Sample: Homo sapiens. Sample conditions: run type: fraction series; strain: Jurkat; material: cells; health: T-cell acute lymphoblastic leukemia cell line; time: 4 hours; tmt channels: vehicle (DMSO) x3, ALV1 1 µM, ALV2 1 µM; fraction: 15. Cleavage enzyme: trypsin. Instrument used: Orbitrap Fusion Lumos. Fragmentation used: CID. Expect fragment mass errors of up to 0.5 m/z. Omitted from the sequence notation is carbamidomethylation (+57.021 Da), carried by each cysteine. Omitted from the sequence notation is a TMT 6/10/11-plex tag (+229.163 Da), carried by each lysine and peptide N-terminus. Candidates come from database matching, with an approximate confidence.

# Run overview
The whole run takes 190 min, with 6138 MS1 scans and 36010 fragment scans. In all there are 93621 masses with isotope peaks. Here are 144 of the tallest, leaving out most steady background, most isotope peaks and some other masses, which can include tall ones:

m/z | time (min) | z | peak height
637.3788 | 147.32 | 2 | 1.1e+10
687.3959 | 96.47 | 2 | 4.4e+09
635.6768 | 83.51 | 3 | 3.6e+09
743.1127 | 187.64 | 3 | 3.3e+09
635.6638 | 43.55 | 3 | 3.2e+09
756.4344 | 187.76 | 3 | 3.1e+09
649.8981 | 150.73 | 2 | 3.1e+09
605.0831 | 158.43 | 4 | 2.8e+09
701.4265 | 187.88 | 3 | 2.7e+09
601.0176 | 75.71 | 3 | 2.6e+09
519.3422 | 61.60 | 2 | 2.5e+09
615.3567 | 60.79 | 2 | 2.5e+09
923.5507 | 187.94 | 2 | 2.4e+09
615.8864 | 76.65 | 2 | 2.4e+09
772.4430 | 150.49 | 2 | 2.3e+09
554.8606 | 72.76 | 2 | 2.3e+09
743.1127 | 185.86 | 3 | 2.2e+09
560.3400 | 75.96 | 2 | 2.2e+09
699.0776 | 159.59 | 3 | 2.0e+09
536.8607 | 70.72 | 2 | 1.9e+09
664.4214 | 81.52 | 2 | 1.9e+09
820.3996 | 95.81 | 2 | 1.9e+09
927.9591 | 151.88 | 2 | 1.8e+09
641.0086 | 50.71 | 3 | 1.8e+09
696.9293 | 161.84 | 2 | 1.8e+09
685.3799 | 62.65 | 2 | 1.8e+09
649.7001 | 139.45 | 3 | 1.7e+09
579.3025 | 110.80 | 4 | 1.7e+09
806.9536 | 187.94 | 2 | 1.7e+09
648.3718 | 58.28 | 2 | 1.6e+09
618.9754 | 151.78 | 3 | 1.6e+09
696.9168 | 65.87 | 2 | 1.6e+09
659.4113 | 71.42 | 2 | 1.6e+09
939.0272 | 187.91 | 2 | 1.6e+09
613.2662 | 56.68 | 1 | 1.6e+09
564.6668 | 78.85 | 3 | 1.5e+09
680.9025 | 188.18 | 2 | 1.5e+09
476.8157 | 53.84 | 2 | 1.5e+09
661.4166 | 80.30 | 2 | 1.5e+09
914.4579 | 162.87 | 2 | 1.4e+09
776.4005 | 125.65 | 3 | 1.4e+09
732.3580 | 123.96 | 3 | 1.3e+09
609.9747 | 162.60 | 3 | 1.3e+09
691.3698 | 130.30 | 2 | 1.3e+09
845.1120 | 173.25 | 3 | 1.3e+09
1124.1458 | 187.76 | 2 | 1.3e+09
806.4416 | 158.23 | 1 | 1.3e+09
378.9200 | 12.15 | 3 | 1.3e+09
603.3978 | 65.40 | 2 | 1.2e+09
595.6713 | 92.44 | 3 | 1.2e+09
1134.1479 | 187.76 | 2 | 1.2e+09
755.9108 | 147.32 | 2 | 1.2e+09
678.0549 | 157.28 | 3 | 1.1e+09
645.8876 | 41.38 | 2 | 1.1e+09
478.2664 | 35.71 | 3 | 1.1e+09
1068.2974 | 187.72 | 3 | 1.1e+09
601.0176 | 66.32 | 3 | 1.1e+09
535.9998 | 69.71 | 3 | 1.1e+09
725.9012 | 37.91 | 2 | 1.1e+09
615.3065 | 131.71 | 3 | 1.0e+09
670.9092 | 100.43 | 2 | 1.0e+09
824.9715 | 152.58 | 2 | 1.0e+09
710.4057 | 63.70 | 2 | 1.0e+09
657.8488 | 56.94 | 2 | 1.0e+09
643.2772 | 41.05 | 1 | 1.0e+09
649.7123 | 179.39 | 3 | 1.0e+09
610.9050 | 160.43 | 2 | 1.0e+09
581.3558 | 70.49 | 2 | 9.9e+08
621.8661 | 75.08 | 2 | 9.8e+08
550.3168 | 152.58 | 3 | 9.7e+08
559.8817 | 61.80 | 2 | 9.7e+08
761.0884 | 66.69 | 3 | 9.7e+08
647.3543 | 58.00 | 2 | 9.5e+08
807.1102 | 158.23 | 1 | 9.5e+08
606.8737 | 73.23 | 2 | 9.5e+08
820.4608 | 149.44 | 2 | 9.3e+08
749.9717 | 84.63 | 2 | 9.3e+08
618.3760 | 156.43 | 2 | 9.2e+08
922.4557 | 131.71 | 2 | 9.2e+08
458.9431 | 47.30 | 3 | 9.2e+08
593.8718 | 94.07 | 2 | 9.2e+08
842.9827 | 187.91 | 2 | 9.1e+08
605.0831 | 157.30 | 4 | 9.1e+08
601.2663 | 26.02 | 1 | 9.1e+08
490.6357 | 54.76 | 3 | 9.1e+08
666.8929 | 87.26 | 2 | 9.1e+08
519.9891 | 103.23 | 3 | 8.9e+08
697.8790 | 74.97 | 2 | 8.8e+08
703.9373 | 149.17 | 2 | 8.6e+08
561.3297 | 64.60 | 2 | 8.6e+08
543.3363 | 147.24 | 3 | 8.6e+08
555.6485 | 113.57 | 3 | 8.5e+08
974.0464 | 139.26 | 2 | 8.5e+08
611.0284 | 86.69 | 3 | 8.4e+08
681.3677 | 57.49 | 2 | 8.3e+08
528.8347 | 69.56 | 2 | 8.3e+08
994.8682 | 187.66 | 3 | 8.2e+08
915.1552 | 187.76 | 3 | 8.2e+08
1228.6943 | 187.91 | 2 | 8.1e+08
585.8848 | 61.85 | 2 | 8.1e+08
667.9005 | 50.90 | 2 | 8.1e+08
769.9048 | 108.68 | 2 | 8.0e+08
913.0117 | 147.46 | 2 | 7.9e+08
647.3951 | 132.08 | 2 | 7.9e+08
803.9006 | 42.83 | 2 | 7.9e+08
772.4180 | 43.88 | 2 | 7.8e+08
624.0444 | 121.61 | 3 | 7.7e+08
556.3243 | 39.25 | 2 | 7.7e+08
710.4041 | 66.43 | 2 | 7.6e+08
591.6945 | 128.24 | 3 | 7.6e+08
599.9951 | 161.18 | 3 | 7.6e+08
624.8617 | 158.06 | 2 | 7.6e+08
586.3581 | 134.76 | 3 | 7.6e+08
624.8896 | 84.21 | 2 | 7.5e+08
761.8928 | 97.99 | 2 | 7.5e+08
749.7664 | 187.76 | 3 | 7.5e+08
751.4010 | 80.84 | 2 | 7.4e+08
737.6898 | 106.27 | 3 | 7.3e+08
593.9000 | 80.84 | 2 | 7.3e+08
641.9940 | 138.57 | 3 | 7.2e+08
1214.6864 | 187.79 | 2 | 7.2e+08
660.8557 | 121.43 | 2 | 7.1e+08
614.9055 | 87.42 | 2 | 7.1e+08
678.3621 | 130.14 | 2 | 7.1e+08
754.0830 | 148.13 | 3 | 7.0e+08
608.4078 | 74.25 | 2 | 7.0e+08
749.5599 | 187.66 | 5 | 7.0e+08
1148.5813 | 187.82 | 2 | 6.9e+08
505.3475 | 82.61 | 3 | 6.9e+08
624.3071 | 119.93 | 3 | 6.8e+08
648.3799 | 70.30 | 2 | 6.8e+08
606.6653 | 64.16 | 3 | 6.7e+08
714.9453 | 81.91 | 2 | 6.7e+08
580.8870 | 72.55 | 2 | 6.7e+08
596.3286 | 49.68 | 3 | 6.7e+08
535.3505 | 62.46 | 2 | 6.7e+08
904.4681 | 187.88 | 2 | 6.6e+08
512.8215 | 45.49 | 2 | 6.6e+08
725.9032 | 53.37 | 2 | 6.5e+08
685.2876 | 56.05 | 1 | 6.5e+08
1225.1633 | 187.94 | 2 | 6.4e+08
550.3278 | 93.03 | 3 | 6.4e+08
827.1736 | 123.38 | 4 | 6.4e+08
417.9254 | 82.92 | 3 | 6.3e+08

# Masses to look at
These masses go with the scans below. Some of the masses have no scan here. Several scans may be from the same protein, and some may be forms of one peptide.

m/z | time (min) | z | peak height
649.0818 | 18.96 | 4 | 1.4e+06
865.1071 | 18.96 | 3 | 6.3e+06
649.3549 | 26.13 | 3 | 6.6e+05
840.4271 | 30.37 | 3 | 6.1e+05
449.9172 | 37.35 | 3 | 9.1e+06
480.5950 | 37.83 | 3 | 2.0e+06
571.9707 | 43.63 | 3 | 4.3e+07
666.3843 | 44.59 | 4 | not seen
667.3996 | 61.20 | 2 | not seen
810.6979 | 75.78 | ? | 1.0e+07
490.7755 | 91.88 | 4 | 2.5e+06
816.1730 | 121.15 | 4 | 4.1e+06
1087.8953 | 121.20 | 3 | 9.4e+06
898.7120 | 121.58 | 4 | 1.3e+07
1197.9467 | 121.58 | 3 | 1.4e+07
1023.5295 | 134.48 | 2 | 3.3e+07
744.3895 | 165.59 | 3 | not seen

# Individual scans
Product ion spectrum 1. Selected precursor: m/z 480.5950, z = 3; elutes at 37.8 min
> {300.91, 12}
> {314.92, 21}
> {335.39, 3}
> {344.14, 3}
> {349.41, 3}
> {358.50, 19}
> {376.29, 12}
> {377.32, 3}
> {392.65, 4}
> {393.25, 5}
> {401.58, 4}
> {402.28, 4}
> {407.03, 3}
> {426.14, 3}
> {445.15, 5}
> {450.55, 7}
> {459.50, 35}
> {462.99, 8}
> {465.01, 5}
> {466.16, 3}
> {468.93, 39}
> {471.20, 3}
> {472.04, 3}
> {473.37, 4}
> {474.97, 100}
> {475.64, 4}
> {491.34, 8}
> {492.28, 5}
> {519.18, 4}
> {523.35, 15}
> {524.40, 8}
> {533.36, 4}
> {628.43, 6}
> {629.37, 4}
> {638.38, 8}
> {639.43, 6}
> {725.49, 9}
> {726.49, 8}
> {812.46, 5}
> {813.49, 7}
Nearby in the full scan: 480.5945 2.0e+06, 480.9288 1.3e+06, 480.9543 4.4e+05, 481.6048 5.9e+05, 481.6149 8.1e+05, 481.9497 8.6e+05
Interpreted peaks: 314.92 = b4++, 358.50 = b5++, 376.29 = y1+, 377.32 = y1+ isotope, 459.50 = b7++, 473.37 = b3-H2O+, 491.34 = b3+, 523.35 = y2+, 628.43 = b4+, 638.38 = y3+, 725.49 = y4+, 812.46 = y5+
Putative peptide: GFGHSSDFK
Estimated probability: 99%
Alternative assignments: nothing close

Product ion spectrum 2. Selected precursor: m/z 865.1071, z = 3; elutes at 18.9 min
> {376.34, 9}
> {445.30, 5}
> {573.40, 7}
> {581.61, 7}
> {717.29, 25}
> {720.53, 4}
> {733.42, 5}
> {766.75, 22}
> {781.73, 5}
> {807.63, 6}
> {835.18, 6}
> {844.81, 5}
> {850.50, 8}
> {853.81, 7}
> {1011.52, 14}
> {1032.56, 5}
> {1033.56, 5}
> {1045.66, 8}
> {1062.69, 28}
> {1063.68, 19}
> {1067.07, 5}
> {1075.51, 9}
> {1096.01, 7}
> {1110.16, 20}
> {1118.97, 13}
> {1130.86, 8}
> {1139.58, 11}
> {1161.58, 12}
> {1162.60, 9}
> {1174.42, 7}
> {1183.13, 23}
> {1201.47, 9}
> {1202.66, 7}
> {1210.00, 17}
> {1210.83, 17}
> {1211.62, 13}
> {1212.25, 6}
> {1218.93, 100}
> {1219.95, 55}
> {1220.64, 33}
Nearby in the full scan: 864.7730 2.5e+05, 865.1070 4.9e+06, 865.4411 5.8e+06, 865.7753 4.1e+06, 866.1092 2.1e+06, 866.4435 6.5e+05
Interpreted peaks: 376.34 = y1+, 445.30 = b2+, 573.40 = b3+, 717.29 = y11++ or y17+++, 720.53 = y4+, 733.42 = b4+, 766.75 = b11++, 781.73 = y12++, 807.63 = y5+, 1032.56 = b7+, 1062.69 = y8+, 1063.68 = y8+ isotope, 1075.51 = y17++, 1161.58 = b8+, 1162.60 = b8+ isotope, 1218.93 = y9+, 1219.95 = y9+ isotope
Putative peptide: SQQCQGNELTRPSASSQEK
Estimated probability: 99%
Alternative assignments: nothing close

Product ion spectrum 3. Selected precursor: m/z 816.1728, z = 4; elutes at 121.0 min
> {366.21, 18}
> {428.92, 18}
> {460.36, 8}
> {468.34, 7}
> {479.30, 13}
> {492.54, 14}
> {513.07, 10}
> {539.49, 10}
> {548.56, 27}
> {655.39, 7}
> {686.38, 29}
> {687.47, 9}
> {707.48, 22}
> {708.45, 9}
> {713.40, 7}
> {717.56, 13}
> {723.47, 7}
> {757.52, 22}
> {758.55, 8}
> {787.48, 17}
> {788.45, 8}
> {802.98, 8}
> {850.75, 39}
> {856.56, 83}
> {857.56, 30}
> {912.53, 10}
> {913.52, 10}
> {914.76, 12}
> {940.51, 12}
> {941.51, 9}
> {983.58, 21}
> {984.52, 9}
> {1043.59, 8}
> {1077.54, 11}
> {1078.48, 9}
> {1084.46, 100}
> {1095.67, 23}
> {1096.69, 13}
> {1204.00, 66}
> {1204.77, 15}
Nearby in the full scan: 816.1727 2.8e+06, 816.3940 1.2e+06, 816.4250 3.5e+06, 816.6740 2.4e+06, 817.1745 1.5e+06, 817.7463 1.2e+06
Interpreted peaks: 428.92 = b6++, 460.36 = y4+, 492.54 = y9++, 548.56 = b9++, 655.39 = y12-H2O++, 686.38 = y6+, 687.47 = y6+ isotope, 757.52 = b5+, 787.48 = y7+, 788.45 = y7+ isotope, 850.75 = y16++, 856.56 = b6+, 857.56 = b6+ isotope, 914.76 = y17++, 983.58 = y9+, 984.52 = y9+ isotope, 1084.46 = y20++, 1095.67 = b9+, 1096.69 = b9+ isotope, 1204.00 = y23++
Putative peptide: TPETVVPAAPELQPSTSTDQPVTPEPTSR
Estimated probability: 90%
Alternative assignments: nothing close

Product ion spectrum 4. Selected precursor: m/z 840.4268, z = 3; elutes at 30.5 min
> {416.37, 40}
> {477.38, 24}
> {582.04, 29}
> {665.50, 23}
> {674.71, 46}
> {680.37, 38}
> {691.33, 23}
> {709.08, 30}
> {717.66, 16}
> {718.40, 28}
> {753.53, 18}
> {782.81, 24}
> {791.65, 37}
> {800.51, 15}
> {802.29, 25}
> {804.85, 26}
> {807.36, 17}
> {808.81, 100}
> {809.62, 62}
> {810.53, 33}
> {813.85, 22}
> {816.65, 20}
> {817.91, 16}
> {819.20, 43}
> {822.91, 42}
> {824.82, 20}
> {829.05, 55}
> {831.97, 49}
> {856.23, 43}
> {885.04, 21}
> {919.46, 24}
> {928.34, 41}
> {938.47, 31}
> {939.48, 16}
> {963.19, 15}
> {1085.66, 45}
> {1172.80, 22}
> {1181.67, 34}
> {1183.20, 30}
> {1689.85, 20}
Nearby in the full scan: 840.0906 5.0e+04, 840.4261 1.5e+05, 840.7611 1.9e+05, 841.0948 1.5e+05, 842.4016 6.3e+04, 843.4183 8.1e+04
Interpreted peaks: 416.37 = b3++, 477.38 = y2+, 582.04 = b6++, 665.50 = y4+, 674.71 = b8++, 709.08 = b9-H2O++, 782.81 = b10-H2O++ or b10-NH3++, 791.65 = b10++, 807.36 = y13-H2O++, 816.65 = y13++, 856.23 = b11++, 928.34 = b13++, 938.47 = y7+, 939.48 = y7+ isotope, 1085.66 = y8+, 1172.80 = y9+
Putative peptide: EKN[Deamidated]GCNANSFEGSSTTK
Estimated probability: 90%
Alternative assignments: EKNGCN[Deamidated]ANSFEGSSTTK (5%)
The fragments leave the site open.

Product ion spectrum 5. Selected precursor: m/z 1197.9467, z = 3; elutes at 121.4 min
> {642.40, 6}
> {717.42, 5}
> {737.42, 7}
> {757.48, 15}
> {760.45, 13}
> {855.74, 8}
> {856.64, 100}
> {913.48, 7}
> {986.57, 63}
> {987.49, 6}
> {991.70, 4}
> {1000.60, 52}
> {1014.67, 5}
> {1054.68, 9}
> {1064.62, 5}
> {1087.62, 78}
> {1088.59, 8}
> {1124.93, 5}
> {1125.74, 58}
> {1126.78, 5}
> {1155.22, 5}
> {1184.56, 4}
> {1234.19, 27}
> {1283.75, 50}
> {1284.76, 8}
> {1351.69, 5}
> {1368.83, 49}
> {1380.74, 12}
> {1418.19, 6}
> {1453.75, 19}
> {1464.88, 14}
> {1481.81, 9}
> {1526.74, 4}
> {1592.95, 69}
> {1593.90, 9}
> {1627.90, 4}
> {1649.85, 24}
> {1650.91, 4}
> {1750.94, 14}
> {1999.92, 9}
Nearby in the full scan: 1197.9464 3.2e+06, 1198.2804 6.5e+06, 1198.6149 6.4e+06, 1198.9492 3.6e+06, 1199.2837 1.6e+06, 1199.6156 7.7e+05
Interpreted peaks: 642.40 = y12++, 757.48 = b5+, 760.45 = y7+, 856.64 = b6+, 986.57 = y9+, 987.49 = y9+ isotope, 991.70 = y19-H2O++, 1000.60 = y19++, 1054.68 = b8+, 1064.62 = y20++, 1087.62 = y10+, 1088.59 = y10+ isotope, 1125.74 = b9+, 1126.78 = b9+ isotope, 1155.22 = b20++, 1234.19 = y23++, 1283.75 = y12+, 1284.76 = y12+ isotope, 1351.69 = b11+, 1368.83 = y26++, 1418.19 = y27++, 1464.88 = b12+, 1526.74 = y14+, 1592.95 = b13+, 1593.90 = b13+ isotope, 1627.90 = y15+, 1649.85 = b30-H2O++, 1999.92 = y19+
Putative peptide: TPETVVPTAPELQPSTSTDQPVTPEPTSQATR
Estimated probability: 90%
Alternative assignments: nothing close

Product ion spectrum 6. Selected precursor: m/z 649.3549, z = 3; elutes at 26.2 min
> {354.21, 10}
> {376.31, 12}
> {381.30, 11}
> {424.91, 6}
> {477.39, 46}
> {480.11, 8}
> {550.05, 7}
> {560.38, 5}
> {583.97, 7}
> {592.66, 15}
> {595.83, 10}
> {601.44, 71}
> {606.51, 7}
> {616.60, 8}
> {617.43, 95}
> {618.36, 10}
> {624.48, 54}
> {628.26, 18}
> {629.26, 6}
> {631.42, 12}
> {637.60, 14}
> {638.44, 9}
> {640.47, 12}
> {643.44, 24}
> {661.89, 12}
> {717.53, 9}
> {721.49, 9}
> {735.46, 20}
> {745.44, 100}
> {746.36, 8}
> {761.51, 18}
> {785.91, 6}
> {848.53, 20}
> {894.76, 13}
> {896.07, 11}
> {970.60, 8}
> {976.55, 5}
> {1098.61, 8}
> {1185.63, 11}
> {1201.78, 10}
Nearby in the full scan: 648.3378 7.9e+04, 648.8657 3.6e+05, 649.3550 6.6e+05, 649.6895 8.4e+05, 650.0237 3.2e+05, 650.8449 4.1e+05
Interpreted peaks: 376.31 = y1+, 381.30 = y4++, 424.91 = y5++, 477.39 = y2+, 550.05 = b8++, 601.44 = y8++, 606.51 = y3-H2O+, 624.48 = y3+, 643.44 = p-H2O+++, 661.89 = b10++, 735.46 = b11++, 745.44 = b5+, 746.36 = b5+ isotope, 761.51 = y4+, 785.91 = b12++, 848.53 = y5+, 970.60 = b7+, 976.55 = y6+, 1098.61 = b8+, 1185.63 = b9+, 1201.78 = y8+
Putative peptide: SNSQVPQQSHFTK
Estimated probability: 99%
Alternative assignments: nothing close

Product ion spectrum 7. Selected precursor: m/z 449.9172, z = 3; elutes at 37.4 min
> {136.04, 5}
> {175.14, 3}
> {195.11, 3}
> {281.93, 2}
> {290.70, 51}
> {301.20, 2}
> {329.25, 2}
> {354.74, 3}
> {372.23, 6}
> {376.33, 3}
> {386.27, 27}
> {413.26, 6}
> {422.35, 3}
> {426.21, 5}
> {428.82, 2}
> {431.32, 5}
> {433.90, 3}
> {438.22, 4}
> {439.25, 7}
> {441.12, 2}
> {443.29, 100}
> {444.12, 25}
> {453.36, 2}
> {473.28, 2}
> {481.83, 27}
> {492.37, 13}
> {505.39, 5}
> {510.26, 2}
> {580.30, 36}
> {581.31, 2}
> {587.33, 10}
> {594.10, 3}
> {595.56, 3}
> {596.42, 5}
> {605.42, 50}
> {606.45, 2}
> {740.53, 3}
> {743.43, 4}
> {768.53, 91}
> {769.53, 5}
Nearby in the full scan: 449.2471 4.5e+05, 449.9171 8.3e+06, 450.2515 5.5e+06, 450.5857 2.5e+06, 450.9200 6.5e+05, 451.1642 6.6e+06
Interpreted peaks: 136.04 = imm(Y), 175.14 = y1+, 290.70 = y5++, 301.20 = a1+, 329.25 = b1+, 372.23 = y6++, 386.27 = y3+, 428.82 = y7++, 443.29 = y4+, 444.12 = y4+ isotope, 481.83 = b6++, 492.37 = b2+, 510.26 = y8++, 580.30 = y5+, 581.31 = y5+ isotope, 587.33 = b8++ or b3-H2O+, 605.42 = b3+, 606.45 = b3+ isotope, 743.43 = y6+, 768.53 = b4+, 769.53 = b4+ isotope
Putative peptide: VYLYHGPNR
Estimated probability: 99%
Alternative assignments: nothing close

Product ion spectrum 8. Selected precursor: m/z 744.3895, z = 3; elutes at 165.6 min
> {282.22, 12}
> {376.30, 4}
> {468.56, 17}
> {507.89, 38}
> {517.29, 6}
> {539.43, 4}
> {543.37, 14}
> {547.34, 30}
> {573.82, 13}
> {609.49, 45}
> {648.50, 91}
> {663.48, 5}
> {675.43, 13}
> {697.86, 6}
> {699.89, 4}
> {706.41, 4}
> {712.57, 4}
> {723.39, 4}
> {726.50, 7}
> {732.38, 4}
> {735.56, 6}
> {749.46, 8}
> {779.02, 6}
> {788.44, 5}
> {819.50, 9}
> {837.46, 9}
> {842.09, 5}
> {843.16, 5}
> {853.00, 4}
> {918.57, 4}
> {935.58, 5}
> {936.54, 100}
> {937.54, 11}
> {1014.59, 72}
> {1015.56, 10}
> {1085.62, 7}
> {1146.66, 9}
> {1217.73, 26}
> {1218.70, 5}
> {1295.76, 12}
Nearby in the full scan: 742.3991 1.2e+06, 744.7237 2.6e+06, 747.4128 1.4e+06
Interpreted peaks: 507.89 = y9++, 517.29 = b7++, 539.43 = b3-H2O+, 543.37 = y10++, 547.34 = y5+, 573.82 = b8++, 609.49 = b9++, 648.50 = y12++, 675.43 = y6+, 697.86 = y13++, 706.41 = b4-H2O+, 779.02 = b12++, 788.44 = y7+, 819.50 = b5-H2O+, 837.46 = b5+, 918.57 = b6-H2O+, 935.58 = b7-H3PO4+, 936.54 = b6+, 937.54 = b6+ isotope, 1014.59 = y9+, 1085.62 = y10+, 1146.66 = b8+, 1217.73 = b9+, 1218.70 = b9+ isotope, 1295.76 = y12+
Putative peptide: TPES[Phospho]IVPIAPELQPSTSR
Estimated probability: 65%
Alternative assignments: T[Phospho]PESIVPIAPELQPSTSR (15%)
The fragments leave the site open.

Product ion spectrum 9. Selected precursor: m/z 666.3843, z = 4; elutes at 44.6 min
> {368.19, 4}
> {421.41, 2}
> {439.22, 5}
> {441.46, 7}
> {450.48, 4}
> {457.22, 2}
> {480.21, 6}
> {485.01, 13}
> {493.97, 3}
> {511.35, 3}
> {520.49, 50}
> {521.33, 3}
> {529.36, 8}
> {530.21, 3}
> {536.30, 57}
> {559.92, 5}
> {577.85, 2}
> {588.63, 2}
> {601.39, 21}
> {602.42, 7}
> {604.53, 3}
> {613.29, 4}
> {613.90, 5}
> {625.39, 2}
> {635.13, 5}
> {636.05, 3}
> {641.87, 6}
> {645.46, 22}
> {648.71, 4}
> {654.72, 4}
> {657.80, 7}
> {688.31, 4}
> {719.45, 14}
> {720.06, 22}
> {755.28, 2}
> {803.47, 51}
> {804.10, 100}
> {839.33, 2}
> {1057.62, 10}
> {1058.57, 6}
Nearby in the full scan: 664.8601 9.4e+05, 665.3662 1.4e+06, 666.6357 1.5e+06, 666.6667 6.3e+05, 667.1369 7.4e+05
Interpreted peaks: 520.49 = b11-H2O++, 529.36 = b11++, 536.30 = y12+++, 601.39 = b5+, 602.42 = b5+ isotope, 613.29 = b13++, 719.45 = y10++, 803.47 = y12++, 1057.62 = b11+, 1058.57 = b11+ isotope
Putative peptide: GATAAPGSGSAPAPAPKPEAAAK
Estimated probability: 90%
Alternative assignments: nothing close

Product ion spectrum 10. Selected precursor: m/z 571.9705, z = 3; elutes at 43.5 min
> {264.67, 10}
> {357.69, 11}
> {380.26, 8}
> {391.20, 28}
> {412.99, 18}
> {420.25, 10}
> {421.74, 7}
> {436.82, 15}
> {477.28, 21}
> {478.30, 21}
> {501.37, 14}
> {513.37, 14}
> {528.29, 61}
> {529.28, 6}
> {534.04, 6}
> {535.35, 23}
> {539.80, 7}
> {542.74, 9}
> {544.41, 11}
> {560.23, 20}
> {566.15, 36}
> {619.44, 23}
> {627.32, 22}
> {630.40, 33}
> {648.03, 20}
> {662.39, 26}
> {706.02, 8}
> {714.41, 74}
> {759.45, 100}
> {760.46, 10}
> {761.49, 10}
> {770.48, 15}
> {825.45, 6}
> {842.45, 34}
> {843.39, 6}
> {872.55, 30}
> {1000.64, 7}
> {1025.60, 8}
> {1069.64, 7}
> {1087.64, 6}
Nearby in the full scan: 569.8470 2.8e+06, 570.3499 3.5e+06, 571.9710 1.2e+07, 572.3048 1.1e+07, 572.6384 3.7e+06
Interpreted peaks: 264.67 = y4++, 357.69 = y6++, 380.26 = b5++, 391.20 = y3+, 412.99 = y7-H2O++, 421.74 = y7++, 436.82 = b6++, 501.37 = b3+, 528.29 = y4+, 529.28 = y4+ isotope, 534.04 = y9-H2O++, 535.35 = b8-H2O++, 542.74 = y9++, 544.41 = b8++, 566.15 = p-H2O+++, 627.32 = y5+, 630.40 = b4+, 662.39 = b10++, 706.02 = b11++, 714.41 = y6+, 759.45 = b5+, 760.46 = b5+ isotope, 761.49 = b12-H2O++, 770.48 = b12++, 825.45 = y7-NH3+, 842.45 = y7+, 843.39 = y7+ isotope, 872.55 = b6+, 1000.64 = b7+, 1069.64 = b8-H2O+, 1087.64 = b8+
Putative peptide: ASLEELQSVHSER
Estimated probability: 99%
Alternative assignments: nothing close

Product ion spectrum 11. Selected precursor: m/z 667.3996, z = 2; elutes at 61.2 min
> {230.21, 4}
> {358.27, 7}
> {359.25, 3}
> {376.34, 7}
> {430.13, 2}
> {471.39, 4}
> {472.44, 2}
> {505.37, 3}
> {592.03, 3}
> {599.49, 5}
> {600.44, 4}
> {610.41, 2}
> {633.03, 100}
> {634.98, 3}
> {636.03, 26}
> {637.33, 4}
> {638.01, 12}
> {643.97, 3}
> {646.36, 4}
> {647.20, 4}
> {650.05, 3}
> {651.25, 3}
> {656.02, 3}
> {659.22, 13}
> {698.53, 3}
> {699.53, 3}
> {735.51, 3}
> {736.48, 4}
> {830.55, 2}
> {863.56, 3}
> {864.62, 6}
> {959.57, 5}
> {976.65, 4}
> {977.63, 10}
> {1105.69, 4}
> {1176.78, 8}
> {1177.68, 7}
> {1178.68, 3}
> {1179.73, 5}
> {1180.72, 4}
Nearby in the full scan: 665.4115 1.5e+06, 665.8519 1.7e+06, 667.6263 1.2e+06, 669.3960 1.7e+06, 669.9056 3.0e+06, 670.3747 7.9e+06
Interpreted peaks: 358.27 = b1+, 376.34 = y1+, 471.39 = b2+, 505.37 = y2+, 599.49 = b3+, 659.22 = p-NH3++, 698.53 = b4+, 735.51 = y4+, 863.56 = y5+, 959.57 = y6-NH3+, 976.65 = y6+
Putative peptide: QIQVMEK
Estimated probability: 99%
Alternative assignments: nothing close

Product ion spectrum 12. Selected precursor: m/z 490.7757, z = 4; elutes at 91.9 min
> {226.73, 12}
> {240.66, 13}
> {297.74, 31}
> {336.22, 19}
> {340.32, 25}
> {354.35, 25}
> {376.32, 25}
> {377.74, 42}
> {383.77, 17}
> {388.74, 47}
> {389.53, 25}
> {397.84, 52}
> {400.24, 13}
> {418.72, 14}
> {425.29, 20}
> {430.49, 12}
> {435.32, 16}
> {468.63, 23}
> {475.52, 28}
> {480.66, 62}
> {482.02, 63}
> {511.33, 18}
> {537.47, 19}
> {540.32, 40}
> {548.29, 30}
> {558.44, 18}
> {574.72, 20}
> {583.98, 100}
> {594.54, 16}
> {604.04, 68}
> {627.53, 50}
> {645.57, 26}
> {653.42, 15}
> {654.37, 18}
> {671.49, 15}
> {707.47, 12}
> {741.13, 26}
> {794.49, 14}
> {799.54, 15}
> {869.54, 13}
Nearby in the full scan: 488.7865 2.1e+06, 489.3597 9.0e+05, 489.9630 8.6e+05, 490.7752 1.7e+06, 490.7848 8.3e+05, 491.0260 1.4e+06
Interpreted peaks: 240.66 = b2++, 297.74 = b4++, 354.35 = b5++, 377.74 = y6++, 397.84 = b6++, 425.29 = y3+, 435.32 = y7++, 475.52 = y13+++, 537.47 = b3+, 540.32 = y4+, 583.98 = y10++, 594.54 = b4+, 604.04 = b10++, 627.53 = y11++, 645.57 = b11-H2O++, 653.42 = y5+, 654.37 = b11++, 707.47 = b5+, 741.13 = y14++, 794.49 = b6+, 869.54 = y7+
Putative peptide: LHGGLSPSIDTLDHIR
Estimated probability: 99%
Alternative assignments: nothing close

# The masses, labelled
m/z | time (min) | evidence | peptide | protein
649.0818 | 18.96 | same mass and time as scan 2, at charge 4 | SQQCQGNELTRPSASSQEK | TTF2
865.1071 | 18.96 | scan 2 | SQQCQGNELTRPSASSQEK | TTF2
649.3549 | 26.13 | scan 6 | SNSQVPQQSHFTK | TTF2
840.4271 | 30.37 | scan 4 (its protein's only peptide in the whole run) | EKN[Deamidated]GCNANSFEGSSTTK (site uncertain) | ZNF280D (rests on one peptide)
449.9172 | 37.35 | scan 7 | VYLYHGPNR | TTF2
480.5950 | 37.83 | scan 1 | GFGHSSDFK | ZNF316
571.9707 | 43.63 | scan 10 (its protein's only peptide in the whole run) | ASLEELQSVHSER | HDAC7 (rests on one peptide)
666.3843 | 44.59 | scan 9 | GATAAPGSGSAPAPAPKPEAAAK | ZNF316
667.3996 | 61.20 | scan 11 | QIQVMEK | RIPOR2
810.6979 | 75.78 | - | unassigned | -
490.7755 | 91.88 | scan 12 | LHGGLSPSIDTLDHIR | PPP2CA (or a close relative)
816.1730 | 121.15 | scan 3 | TPETVVPAAPELQPSTSTDQPVTPEPTSR | MDC1
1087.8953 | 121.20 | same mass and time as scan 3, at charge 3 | TPETVVPAAPELQPSTSTDQPVTPEPTSR | MDC1
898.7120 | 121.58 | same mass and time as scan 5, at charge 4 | TPETVVPTAPELQPSTSTDQPVTPEPTSQATR | MDC1
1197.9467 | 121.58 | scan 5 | TPETVVPTAPELQPSTSTDQPVTPEPTSQATR | MDC1
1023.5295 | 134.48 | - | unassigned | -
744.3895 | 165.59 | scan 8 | TPES[Phospho]IVPIAPELQPSTSR (uncertain) | MDC1, if the peptide is right

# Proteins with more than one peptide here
- Scans 1 and 9: 2 peptides of Zinc finger protein 316 (ZNF316, A6NFI3). These scans cover residues 839-847 and 939-961 of its 1004 residues.
- Scans 2, 6 and 7: 3 peptides of Transcription termination factor 2 (TTF2, Q9UNY4). These scans cover residues 221-239, 469-481 and 671-679 of its 1162 residues.
- Scans 3 and 5: 2 peptides of Mediator of DNA damage checkpoint protein 1 (MDC1, Q14676). These scans cover residues 1444-1475 and 1526-1554 of its 2089 residues. Scan 8 may belong here too.